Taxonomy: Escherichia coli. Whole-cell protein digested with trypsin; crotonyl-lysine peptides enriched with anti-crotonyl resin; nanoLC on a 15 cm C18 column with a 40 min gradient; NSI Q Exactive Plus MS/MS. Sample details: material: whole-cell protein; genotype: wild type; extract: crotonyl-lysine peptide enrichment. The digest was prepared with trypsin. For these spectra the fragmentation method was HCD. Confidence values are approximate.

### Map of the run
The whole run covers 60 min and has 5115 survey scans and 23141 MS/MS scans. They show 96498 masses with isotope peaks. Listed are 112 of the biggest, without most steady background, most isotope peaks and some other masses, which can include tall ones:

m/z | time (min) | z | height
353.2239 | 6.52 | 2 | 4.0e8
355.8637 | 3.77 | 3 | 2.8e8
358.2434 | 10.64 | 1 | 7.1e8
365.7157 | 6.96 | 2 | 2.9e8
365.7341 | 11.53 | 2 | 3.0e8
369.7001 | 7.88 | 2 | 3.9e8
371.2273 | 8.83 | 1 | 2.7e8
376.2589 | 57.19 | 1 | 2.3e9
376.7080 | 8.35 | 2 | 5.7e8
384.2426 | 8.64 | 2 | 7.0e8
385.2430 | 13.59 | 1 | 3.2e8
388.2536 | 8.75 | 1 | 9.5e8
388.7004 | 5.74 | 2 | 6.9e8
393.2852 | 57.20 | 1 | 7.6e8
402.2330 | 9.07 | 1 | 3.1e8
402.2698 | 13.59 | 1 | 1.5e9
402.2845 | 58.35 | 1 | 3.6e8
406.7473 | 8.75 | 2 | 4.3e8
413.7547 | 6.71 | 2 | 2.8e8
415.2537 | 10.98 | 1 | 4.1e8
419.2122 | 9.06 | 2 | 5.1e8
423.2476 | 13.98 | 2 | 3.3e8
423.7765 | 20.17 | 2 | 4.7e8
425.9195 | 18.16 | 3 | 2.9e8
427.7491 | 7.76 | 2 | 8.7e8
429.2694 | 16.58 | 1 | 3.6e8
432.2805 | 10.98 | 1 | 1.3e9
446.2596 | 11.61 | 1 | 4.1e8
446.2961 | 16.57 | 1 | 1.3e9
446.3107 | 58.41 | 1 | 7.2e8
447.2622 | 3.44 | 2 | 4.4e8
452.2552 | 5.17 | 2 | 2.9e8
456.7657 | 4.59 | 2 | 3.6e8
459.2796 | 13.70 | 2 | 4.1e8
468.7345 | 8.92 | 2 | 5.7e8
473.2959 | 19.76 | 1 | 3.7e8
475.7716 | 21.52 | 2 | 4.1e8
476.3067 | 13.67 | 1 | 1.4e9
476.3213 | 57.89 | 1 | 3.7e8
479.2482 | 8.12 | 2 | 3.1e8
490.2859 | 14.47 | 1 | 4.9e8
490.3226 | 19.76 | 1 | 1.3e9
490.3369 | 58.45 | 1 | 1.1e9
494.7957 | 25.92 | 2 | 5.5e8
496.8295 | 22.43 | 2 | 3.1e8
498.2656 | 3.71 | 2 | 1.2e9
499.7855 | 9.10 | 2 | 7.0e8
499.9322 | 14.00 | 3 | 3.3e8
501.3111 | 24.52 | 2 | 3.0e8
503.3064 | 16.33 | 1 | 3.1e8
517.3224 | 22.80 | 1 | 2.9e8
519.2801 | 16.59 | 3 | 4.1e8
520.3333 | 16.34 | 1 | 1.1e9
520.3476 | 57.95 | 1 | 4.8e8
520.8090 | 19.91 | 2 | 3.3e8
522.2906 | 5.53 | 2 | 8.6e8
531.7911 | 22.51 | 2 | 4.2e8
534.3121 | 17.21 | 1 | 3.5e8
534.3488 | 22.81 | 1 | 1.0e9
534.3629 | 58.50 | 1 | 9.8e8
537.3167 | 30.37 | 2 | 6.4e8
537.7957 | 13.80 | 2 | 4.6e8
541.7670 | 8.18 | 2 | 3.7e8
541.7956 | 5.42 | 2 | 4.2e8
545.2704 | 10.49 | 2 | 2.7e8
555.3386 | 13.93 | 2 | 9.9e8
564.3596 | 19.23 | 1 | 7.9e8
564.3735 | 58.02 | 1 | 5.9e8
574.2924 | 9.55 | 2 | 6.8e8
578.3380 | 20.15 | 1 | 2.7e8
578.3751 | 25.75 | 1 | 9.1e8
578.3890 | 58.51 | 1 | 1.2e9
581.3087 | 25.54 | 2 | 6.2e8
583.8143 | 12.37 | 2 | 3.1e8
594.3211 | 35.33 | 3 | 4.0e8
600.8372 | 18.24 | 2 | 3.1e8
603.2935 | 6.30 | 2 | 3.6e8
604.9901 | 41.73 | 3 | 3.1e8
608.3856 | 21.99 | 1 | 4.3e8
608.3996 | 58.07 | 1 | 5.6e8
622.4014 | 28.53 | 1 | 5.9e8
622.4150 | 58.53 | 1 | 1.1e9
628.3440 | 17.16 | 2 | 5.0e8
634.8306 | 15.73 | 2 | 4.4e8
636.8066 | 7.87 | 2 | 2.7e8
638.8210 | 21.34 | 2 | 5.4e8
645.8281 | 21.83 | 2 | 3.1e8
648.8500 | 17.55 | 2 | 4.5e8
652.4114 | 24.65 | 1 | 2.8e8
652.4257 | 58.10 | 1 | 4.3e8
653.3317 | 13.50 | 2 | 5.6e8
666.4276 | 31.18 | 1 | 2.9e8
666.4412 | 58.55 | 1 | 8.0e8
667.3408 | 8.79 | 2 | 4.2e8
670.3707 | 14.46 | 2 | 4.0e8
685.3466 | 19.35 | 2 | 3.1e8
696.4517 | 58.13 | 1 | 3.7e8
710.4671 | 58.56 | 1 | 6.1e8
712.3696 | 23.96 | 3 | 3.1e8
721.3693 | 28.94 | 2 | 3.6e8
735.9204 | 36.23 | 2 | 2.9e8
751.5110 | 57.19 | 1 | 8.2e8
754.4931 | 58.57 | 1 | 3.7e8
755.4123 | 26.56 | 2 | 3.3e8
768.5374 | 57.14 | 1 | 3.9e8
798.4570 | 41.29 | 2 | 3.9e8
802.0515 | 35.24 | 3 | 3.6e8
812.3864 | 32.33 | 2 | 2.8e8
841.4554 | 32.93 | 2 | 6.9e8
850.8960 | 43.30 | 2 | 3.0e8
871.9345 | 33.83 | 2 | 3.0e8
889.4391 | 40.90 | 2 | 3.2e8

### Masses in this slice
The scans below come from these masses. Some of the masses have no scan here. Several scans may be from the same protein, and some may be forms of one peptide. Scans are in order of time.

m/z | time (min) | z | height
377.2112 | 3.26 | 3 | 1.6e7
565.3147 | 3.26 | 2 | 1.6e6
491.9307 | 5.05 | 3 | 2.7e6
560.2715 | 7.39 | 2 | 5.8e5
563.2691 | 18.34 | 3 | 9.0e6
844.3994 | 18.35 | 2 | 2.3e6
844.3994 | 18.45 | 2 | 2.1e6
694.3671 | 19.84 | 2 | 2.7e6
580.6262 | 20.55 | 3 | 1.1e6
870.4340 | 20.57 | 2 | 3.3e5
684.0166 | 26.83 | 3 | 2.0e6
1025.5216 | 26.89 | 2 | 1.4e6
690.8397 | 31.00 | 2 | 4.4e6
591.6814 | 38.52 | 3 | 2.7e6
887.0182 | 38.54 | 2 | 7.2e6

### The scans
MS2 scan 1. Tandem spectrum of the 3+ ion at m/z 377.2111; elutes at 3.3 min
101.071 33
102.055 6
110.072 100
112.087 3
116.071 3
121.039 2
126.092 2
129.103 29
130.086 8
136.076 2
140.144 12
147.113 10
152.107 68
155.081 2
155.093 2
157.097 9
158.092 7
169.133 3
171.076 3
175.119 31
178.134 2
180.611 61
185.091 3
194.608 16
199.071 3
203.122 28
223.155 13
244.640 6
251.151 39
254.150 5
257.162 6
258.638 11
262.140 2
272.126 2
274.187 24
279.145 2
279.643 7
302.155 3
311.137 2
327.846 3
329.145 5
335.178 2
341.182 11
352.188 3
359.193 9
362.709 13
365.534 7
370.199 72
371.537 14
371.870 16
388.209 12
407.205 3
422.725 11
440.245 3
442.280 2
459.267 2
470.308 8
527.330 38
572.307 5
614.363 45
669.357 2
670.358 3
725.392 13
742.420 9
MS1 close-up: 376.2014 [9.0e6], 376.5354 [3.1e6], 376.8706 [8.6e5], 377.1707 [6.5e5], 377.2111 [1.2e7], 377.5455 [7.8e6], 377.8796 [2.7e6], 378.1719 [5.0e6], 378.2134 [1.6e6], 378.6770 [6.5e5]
First choice: HLHQSGK(+68.03)VR
Probability: 0.99
Lower-ranked matches: none in contention
Source protein: Oxidoreductase YdhF (ydhF, P76187)
Annotated peaks: imm(Q) (101.071), imm(H) (110.072), imm(R-NH3) (112.087), y1-NH3 (158.092), y1 (175.119), b3(2+) (194.608), a2 (223.155), b2 (251.151), GK(+68.03) internal (254.150), y2-NH3 (257.162), b4(2+) (258.638), y2 (274.187), b5(2+) (302.155), SGK(+68.03) internal (341.182), y6-H2O(2+) (362.709), b3-H2O (370.199), prec-NH3(3+) (371.537), prec-NH3(3+)+i (371.870), b3 (388.209), y7(2+) (440.245), y3 (470.308), y4 (527.330), y5 (614.363), y6-NH3 (725.392), y6 (742.420)

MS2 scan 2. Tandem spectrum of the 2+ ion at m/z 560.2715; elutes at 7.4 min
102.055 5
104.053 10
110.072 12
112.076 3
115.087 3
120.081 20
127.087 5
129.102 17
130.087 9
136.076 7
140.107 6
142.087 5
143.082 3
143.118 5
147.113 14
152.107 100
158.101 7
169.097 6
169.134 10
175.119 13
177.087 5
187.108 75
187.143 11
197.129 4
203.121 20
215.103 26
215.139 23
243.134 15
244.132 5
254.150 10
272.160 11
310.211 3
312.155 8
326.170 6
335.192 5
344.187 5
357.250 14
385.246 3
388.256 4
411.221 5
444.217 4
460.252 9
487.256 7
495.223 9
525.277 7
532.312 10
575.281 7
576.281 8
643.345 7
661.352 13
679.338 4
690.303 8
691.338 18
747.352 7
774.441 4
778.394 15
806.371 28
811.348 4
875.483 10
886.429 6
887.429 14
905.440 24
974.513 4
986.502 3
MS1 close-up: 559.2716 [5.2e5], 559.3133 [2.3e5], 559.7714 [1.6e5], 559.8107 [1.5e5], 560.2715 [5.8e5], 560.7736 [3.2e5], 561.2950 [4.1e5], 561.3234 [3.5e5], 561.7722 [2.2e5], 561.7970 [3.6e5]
First choice: DVVDK(+68.03)C(+57.02)STK
Probability: 0.99
Lower-ranked matches: none in contention
Source protein: UPF0381 protein YiiS (yiiS, P32162)
Annotated peaks: y1-H2O (129.102), y1-NH3 (130.087), y1 (147.113), a2 (187.108), b2 (215.103), y3 (335.192), VDK(+68.03) internal (411.221), y7-H2O(2+) (444.217), y4 (495.223), y5 (691.338), y6 (806.371), y7-H2O (887.429), y7 (905.440), y8-H2O (986.502)

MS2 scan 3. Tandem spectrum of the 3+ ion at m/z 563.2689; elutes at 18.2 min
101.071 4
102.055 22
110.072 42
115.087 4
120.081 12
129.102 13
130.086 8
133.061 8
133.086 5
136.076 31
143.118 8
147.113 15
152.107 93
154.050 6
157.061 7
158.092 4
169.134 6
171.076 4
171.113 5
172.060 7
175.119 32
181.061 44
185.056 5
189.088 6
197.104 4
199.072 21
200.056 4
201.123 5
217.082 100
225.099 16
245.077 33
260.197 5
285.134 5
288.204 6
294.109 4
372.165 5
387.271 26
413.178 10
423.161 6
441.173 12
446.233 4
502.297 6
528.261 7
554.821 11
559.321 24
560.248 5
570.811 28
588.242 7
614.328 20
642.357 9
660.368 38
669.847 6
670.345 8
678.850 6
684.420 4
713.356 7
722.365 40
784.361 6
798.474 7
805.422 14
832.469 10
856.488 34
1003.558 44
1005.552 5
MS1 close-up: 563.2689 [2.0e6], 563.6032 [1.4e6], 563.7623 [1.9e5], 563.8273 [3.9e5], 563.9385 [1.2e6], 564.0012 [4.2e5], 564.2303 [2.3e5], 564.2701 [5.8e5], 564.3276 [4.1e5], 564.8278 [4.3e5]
First choice: DESESHFK(+68.03)TGDVLR
Probability: 0.99
Lower-ranked matches: none in contention
Source protein: N(4)-acetylcytidine amidohydrolase (yqfB, P67604)
Annotated peaks: imm(E) (102.055), imm(H) (110.072), imm(F) (120.081), y1-NH3 (158.092), y1 (175.119), SH-CO internal (197.104), a2 (217.082), SH internal (225.099), b2 (245.077), HF internal (285.134), y2 (288.204), SHF internal (372.165), y3 (387.271), SESH internal (441.173), y4 (502.297), y5 (559.321), y9(2+) (570.811), y10(2+) (614.328), y6-H2O (642.357), y6 (660.368), y11-H2O(2+) (669.847), y11-H2O(2+)+i (670.345), y11(2+) (678.850), y12-H2O(2+) (713.356), y12(2+) (722.365), y7 (856.488), y8 (1003.558)

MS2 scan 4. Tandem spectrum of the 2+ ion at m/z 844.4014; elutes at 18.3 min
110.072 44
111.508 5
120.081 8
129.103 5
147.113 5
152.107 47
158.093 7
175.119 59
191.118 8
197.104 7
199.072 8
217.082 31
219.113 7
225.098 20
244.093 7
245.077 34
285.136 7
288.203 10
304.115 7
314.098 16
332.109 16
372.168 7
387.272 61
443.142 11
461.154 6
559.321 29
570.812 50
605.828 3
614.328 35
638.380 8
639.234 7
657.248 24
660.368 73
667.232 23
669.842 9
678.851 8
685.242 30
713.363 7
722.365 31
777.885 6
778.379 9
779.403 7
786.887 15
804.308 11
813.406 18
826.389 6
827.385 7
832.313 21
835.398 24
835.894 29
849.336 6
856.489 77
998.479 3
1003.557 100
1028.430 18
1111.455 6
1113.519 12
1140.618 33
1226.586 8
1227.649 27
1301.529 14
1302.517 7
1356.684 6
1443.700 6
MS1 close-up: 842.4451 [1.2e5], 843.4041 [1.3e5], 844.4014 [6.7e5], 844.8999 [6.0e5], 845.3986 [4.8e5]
The same neutral mass as scan 3, at another charge and at about the same time. The peaks in common include scan 3's y5, y6, y7, y8, y9(2+), y10(2+), y11(2+) and y12(2+).
First choice: DESESHFK(+68.03)TGDVLR
Probability: 0.99
Lower-ranked matches: none in contention
Source protein: N(4)-acetylcytidine amidohydrolase (yqfB, P67604)
Annotated peaks: imm(H) (110.072), imm(F) (120.081), y1-NH3 (158.093), y1 (175.119), SH-CO internal (197.104), a2 (217.082), SH internal (225.098), b2 (245.077), HF internal (285.136), y2 (288.203), a3 (304.115), b3-H2O (314.098), b3 (332.109), SHF internal (372.168), y3 (387.272), b4-H2O (443.142), b4 (461.154), y5 (559.321), y9(2+) (570.812), y10(2+) (614.328), a6 (657.248), y6 (660.368), b6-H2O (667.232), y11-H2O(2+) (669.842), y11(2+) (678.851), b6 (685.242), y12-H2O(2+) (713.363), y12(2+) (722.365), y13-H2O(2+) (777.885), y13-NH3(2+) (778.379), y13(2+) (786.887), b7 (832.313), prec-H2O(2+) (835.398), prec-NH3(2+) (835.894), y7 (856.489), y8 (1003.557), b8 (1028.430), y9 (1140.618), y10 (1227.649), b11 (1301.529), y11 (1356.684)

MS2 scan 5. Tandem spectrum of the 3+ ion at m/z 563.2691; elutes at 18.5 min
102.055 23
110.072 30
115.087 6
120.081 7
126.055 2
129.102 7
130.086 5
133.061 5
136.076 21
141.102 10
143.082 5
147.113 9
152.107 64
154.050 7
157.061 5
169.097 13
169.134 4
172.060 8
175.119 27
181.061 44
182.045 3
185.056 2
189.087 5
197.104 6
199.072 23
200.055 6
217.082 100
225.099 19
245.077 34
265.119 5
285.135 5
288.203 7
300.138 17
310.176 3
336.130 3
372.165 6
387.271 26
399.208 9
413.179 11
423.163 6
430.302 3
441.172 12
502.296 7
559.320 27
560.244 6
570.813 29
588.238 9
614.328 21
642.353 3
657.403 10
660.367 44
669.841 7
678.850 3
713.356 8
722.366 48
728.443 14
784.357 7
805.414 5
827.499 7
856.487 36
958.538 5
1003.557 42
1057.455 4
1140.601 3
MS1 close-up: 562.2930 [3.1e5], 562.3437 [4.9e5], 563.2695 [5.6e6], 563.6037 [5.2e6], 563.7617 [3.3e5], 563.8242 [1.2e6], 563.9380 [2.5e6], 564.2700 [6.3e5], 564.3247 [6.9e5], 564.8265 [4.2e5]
Same precursor as scan 3 and at about the same time. Shared peaks include scan 3's y5, y6, y7, y8, y9(2+), y10(2+), y11(2+) and y12(2+).
First choice: DESESHFK(+68.03)TGDVLR
Probability: 0.99
Lower-ranked matches: none in contention
Source protein: N(4)-acetylcytidine amidohydrolase (yqfB, P67604)
Annotated peaks: imm(E) (102.055), imm(H) (110.072), imm(F) (120.081), y1 (175.119), SH-CO internal (197.104), a2 (217.082), SH internal (225.099), b2 (245.077), HF internal (285.135), y2 (288.203), SHF internal (372.165), y3 (387.271), SESH internal (441.172), y4 (502.296), y5 (559.320), y9(2+) (570.813), y10(2+) (614.328), y6-H2O (642.353), y6 (660.367), y11-H2O(2+) (669.841), y11(2+) (678.850), y12-H2O(2+) (713.356), y12(2+) (722.366), y7 (856.487), y8 (1003.557)

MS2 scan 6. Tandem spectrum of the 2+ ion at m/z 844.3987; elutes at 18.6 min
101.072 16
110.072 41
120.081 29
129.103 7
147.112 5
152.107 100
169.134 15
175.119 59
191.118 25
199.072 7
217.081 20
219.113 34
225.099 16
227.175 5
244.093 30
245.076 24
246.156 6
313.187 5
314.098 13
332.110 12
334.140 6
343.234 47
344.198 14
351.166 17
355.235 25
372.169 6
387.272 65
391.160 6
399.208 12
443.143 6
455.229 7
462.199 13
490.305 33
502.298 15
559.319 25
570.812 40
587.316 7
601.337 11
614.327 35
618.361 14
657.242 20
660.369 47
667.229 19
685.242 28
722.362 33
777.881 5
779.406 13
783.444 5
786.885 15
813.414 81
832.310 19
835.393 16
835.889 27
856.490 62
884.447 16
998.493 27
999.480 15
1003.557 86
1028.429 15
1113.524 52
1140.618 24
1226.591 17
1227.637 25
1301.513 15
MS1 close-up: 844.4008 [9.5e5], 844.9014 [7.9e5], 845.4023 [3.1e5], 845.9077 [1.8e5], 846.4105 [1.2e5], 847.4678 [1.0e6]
Same neutral mass as scan 3, at another charge and at about the same time. Recurring here: scan 3's y4, y5, y6, y7, y8, y9(2+), y10(2+) and y12(2+).
First choice: DESESHFK(+68.03)TGDVLR
Probability: 0.99
Lower-ranked matches: none in contention
Source protein: N(4)-acetylcytidine amidohydrolase (yqfB, P67604)
Annotated peaks: imm(H) (110.072), imm(F) (120.081), y1 (175.119), a2 (217.081), SH internal (225.099), b2 (245.076), b3-H2O (314.098), b3 (332.110), FK(+68.03) internal (344.198), SHF internal (372.169), y3 (387.272), b4-H2O (443.143), y4 (502.298), y5 (559.319), y9(2+) (570.812), y10(2+) (614.327), a6 (657.242), y6 (660.369), b6-H2O (667.229), b6 (685.242), y12(2+) (722.362), y13-H2O(2+) (777.881), y13(2+) (786.885), b7 (832.310), prec-H2O(2+) (835.393), prec-NH3(2+) (835.889), y7 (856.490), y8 (1003.557), b8 (1028.429), y9 (1140.618), y10 (1227.637), b11 (1301.513)

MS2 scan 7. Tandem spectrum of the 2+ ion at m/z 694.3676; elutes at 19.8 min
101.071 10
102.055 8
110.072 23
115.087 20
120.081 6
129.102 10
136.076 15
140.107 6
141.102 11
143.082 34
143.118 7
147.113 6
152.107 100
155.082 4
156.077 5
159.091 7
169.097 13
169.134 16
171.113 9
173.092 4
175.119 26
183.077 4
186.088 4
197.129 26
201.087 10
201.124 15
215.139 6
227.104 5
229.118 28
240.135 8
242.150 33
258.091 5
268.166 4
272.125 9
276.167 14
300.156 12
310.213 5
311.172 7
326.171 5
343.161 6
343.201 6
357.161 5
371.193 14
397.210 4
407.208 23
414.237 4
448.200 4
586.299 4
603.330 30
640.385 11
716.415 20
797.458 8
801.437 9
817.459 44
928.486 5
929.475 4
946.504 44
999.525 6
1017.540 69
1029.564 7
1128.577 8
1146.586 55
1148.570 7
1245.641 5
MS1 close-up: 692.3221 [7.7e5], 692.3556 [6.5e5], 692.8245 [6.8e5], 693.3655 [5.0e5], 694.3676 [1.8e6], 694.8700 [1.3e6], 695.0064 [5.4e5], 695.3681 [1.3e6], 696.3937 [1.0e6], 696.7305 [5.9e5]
First choice: AAVEAETLK(+68.03)MTR
Probability: 0.99
Lower-ranked matches: none in contention
Source protein: Oxidoreductase YdhF (ydhF, P76187)
Annotated peaks: imm(E) (102.055), a2 (115.087), b2 (143.082), AV-CO internal (143.118), AV internal (171.113), EA-CO internal (173.092), y1 (175.119), EA-H2O internal (183.077), TL-H2O internal (197.129), EA internal (201.087), VE-CO internal (201.124), TL internal (215.139), VE internal (229.118), b3 (242.150), y2 (276.167), AVE internal (300.156), LK(+68.03) internal (310.213), b4 (371.193), y3 (407.208), y4-NH3 (586.299), y4 (603.330), y5 (716.415), y6 (817.459), y7-H2O (928.486), y7-NH3 (929.475), y7 (946.504), y8-H2O (999.525), y8 (1017.540), y9-H2O (1128.577), y9 (1146.586)

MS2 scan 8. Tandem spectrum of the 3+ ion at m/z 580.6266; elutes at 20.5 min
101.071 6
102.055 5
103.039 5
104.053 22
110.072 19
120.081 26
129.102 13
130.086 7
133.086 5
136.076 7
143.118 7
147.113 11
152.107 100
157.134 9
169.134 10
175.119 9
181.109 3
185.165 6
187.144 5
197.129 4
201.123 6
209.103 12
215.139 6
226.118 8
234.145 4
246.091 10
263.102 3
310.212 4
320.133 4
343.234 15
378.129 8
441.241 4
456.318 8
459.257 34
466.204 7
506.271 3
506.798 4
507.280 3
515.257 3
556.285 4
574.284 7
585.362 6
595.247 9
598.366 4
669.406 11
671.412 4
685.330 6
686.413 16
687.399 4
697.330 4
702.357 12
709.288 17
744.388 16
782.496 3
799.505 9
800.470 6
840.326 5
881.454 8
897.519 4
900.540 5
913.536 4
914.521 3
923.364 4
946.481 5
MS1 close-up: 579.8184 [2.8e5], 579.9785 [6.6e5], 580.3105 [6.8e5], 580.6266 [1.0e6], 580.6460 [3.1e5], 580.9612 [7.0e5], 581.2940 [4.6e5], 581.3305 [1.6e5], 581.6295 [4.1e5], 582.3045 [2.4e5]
First choice: HAEQENMTLTELK(+68.03)K
Probability: 0.99
Lower-ranked matches: none in contention
Source protein: N(4)-acetylcytidine amidohydrolase (yqfB, P67604)
Annotated peaks: imm(Q) (101.071), imm(E) (102.055), imm(M) (104.053), imm(H) (110.072), y1-H2O (129.102), y1-NH3 (130.086), y1 (147.113), a2 (181.109), b2 (209.103), b3-H2O (320.133), y2 (343.234), y3 (456.318), b4 (466.204), y4 (585.362), b5 (595.247), y5 (686.413), b6 (709.288), b7 (840.326), y7 (900.540), b8-H2O (923.364)

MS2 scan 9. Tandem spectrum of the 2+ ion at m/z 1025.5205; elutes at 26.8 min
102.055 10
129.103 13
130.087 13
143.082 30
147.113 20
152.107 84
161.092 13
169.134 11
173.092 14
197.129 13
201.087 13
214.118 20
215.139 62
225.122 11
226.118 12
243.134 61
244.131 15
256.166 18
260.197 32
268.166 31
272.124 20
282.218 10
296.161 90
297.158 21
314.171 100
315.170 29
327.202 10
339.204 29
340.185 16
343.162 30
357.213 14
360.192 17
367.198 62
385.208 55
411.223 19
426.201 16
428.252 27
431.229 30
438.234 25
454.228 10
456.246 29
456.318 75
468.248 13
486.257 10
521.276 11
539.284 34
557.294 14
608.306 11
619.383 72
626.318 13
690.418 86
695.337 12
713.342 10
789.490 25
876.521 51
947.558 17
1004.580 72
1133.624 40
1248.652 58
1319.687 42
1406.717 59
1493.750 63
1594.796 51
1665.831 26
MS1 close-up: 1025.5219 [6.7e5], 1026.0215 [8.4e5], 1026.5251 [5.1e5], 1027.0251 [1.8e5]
First choice: ELAAATSSADEGASVAYK(+68.03)IK
Probability: 0.99
Lower-ranked matches: none in contention
Source protein: UPF0381 protein YiiS (yiiS, P32162)
Annotated peaks: a1 (102.055), y1-H2O (129.103), y1-NH3 (130.087), AA internal (143.082), y1 (147.113), AT internal (173.092), AAA internal (214.118), a2 (215.139), b2-H2O (225.122), AAT-H2O internal (226.118), b2 (243.134), AAT internal (244.131), LAA internal (256.166), y2 (260.197), b3-H2O (296.161), b3 (314.171), LAAA internal (327.202), a4 (357.213), YK(+68.03) internal (360.192), b4-H2O (367.198), b4 (385.208), a5 (428.252), AYK(+68.03) internal (431.229), b5-H2O (438.234), b5 (456.246), y3 (456.318), b6-H2O (539.284), b6 (557.294), y4 (619.383), b7-H2O (626.318), y5 (690.418), b8-H2O (713.342), y6 (789.490), y7 (876.521), y8 (947.558), y9 (1004.580), y10 (1133.624), y11 (1248.652), y12 (1319.687), y13 (1406.717), y14 (1493.750), y15 (1594.796), y16 (1665.831)

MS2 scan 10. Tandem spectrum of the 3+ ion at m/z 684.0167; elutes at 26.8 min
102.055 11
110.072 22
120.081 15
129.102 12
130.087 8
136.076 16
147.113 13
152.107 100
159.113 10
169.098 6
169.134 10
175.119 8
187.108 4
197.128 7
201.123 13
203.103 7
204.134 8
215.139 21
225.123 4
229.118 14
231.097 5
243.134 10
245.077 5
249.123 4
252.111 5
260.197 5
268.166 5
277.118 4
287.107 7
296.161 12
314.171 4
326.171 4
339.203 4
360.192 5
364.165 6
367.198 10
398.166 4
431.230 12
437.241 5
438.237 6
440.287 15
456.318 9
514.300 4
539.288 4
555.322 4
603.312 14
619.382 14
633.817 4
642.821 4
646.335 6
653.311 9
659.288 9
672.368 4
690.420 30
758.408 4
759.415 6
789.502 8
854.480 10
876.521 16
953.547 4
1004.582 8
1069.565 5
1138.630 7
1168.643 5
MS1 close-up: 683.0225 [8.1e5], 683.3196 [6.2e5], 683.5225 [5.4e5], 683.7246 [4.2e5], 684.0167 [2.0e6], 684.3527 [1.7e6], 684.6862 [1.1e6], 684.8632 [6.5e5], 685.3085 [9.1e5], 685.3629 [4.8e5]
Same neutral mass as scan 9, in a different charge state and at about the same time. Recurring here: that scan's b3, y1, y2, y3, y4, y5, y7 and y9.
First choice: ELAAATSSADEGASVAYK(+68.03)IK
Probability: 0.99
Lower-ranked matches: none in contention
Source protein: UPF0381 protein YiiS (yiiS, P32162)
Annotated peaks: a1 (102.055), y1-H2O (129.102), y1-NH3 (130.087), imm(Y) (136.076), y1 (147.113), a2 (215.139), b2-H2O (225.123), b2 (243.134), y2 (260.197), b3-H2O (296.161), b3 (314.171), b4-H2O (367.198), AYK(+68.03) internal (431.230), b5-H2O (438.237), y3 (456.318), b6-H2O (539.288), y18(3+) (603.312), y4 (619.382), y5 (690.420), y7 (876.521), y9 (1004.582)

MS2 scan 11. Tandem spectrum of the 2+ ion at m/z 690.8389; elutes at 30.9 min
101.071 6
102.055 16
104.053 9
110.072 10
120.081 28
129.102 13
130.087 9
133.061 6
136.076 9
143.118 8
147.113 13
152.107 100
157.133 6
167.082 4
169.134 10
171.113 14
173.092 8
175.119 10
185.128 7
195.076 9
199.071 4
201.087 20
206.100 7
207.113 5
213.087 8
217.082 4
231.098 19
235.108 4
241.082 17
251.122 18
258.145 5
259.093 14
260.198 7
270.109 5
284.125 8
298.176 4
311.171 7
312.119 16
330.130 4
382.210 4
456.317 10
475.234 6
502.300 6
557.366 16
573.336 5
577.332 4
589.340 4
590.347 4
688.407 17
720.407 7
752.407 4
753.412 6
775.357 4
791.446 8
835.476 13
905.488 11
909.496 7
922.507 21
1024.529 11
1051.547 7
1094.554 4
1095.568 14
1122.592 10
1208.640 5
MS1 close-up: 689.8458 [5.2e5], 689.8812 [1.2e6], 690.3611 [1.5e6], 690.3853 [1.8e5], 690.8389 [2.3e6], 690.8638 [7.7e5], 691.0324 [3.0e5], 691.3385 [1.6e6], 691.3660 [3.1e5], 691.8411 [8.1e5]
First choice: EEAESFMTK(+68.03)LK
Probability: 0.99
Lower-ranked matches: none in contention
Source protein: UPF0381 protein YiiS (yiiS, P32162)
Annotated peaks: a1 (102.055), imm(M) (104.053), imm(F) (120.081), y1-H2O (129.102), y1-NH3 (130.087), y1 (147.113), a2 (231.098), b2-H2O (241.082), b2 (259.093), y2 (260.198), b3-H2O (312.119), b3 (330.130), y3 (456.317), y4 (557.366), y5 (688.407), y6 (835.476), y7-NH3 (905.488), y7 (922.507), y8 (1051.547), y9 (1122.592)

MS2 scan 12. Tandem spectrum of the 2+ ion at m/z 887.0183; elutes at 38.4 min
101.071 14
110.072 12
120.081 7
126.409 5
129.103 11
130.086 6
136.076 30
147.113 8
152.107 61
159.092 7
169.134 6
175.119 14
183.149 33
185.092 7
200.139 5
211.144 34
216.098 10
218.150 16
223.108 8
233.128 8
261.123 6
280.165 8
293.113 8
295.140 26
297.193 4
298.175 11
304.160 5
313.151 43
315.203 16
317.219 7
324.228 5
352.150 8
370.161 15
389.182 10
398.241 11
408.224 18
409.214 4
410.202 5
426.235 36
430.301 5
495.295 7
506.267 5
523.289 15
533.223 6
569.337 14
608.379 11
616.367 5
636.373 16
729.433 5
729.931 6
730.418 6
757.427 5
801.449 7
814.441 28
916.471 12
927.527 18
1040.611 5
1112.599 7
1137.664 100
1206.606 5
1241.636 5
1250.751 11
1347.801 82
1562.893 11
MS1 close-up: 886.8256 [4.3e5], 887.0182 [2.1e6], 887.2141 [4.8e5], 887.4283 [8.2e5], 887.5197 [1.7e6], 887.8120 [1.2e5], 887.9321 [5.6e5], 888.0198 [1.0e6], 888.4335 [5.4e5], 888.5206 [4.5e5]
First choice: LPSQPLPIIGSGK(+68.03)IER
Probability: 0.99
Lower-ranked matches: none in contention
Source protein: Oxidoreductase YdhF (ydhF, P76187)
Annotated peaks: imm(Q) (101.071), y1 (175.119), a2 (183.149), PS internal (185.092), b2 (211.144), SQ internal (216.098), b3-H2O (280.165), PSQ-H2O internal (295.140), b3 (298.175), y2 (304.160), PSQ internal (313.151), LPI internal (324.228), a4 (398.241), b4-H2O (408.224), PSQP internal (410.202), b4 (426.235), a5 (495.295), b5-NH3 (506.267), b5 (523.289), y10(2+) (569.337), a6 (608.379), b6 (636.373), y13-H2O(2+) (729.433), y13-H2O(2+)+i (729.931), y6 (757.427), y7 (814.441), y8 (927.527), y9 (1040.611), y10 (1137.664), y11 (1250.751), y12 (1347.801), y14 (1562.893)

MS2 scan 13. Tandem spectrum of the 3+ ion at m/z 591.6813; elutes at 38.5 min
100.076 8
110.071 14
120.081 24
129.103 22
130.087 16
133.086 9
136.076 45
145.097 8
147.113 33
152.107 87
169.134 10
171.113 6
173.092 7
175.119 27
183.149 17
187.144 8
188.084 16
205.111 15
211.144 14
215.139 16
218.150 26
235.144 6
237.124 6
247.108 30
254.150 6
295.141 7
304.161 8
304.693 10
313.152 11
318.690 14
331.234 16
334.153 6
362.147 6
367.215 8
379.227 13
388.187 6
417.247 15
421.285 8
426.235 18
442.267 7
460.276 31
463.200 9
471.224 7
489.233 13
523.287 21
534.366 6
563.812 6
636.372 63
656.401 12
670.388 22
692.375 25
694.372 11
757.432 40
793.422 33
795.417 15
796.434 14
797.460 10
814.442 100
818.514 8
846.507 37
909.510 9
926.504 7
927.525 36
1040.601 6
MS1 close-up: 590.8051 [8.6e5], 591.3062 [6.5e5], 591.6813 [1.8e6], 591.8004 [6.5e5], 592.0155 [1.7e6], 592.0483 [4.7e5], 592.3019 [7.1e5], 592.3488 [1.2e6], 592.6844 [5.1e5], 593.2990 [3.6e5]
Same neutral mass as scan 12, in a different charge state and at about the same time. Recurring here: scan 12's b4, b5, b6, y1, y2, y7, y8 and y9.
First choice: LPSQPLPIIGSGK(+68.03)IER
Probability: 0.99
Lower-ranked matches: none in contention
Source protein: Oxidoreductase YdhF (ydhF, P76187)
Annotated peaks: y1 (175.119), a2 (183.149), b2 (211.144), PSQ-H2O internal (295.141), y2 (304.161), PSQ internal (313.152), y3 (417.247), b4 (426.235), b5 (523.287), PLPII internal (534.366), b6 (636.372), y5 (670.388), y7-H2O (796.434), y7 (814.442), a8 (818.514), b8 (846.507), y8-H2O (909.510), y8 (927.525), y9 (1040.601)

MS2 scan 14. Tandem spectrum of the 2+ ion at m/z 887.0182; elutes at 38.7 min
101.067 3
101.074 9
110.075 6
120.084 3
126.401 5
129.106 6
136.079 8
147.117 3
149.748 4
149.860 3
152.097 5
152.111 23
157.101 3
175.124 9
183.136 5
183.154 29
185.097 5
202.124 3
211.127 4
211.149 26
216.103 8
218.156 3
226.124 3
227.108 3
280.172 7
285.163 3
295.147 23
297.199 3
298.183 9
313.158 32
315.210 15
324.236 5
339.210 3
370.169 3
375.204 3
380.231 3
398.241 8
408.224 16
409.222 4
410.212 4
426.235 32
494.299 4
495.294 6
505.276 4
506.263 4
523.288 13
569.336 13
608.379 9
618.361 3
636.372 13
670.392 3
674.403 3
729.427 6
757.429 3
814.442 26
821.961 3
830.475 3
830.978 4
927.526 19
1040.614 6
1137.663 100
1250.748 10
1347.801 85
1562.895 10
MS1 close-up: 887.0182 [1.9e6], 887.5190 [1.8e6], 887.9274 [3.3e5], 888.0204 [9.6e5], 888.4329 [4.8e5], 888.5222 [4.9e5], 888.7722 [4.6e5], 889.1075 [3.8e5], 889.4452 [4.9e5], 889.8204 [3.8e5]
The same precursor as scan 12 and at about the same time. Recurring here: that scan's y7, y8, y9, y10, y10(2+), y11, y12 and y14.
First choice: LPSQPLPIIGSGK(+68.03)IER
Probability: 0.99
Lower-ranked matches: none in contention
Source protein: Oxidoreductase YdhF (ydhF, P76187)
Annotated peaks: a4 (398.241), b4-H2O (408.224), b4 (426.235), a5 (495.294), b5-H2O (505.276), b5-NH3 (506.263), b5 (523.288), y10(2+) (569.336), a6 (608.379), b6-H2O (618.361), b6 (636.372), y5 (670.392), y12(2+) (674.403), y13-H2O(2+) (729.427), y7 (814.442), y15-NH3(2+) (821.961), y15(2+) (830.475), y15(2+)+i (830.978), y8 (927.526), y9 (1040.614), y10 (1137.663), y11 (1250.748), y12 (1347.801), y14 (1562.895)

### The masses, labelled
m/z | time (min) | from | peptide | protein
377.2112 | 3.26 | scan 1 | HLHQSGK(+68.03)VR | ydhF
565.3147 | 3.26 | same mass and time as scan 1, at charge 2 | HLHQSGK(+68.03)VR | ydhF
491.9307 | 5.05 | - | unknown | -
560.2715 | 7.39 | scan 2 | DVVDK(+68.03)C(+57.02)STK | yiiS
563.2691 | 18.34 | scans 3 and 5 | DESESHFK(+68.03)TGDVLR | yqfB
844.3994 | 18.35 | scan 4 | DESESHFK(+68.03)TGDVLR | yqfB
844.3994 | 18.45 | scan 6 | DESESHFK(+68.03)TGDVLR | yqfB
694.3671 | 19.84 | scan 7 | AAVEAETLK(+68.03)MTR | ydhF
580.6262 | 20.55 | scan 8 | HAEQENMTLTELK(+68.03)K | yqfB
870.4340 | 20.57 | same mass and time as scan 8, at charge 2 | HAEQENMTLTELK(+68.03)K | yqfB
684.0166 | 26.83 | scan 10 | ELAAATSSADEGASVAYK(+68.03)IK | yiiS
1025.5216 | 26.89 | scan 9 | ELAAATSSADEGASVAYK(+68.03)IK | yiiS
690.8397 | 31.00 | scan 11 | EEAESFMTK(+68.03)LK | yiiS
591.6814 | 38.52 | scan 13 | LPSQPLPIIGSGK(+68.03)IER | ydhF
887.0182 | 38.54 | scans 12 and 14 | LPSQPLPIIGSGK(+68.03)IER | ydhF

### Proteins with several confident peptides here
- Scans 1, 7, 12, 13 and 14: 3 peptides of Oxidoreductase YdhF (ydhF, P76187). These scans cover residues 145-153, 253-268 and 271-282 of its 298 residues.
- Scans 2, 9, 10 and 11: 3 peptides of UPF0381 protein YiiS (yiiS, P32162). These scans cover residues 3-11 and 38-68 of its 99 residues.
- Scans 3, 4, 5, 6 and 8: 2 peptides of N(4)-acetylcytidine amidohydrolase (yqfB, P67604). These scans cover residues 27-40 and 70-83 of its 103 residues.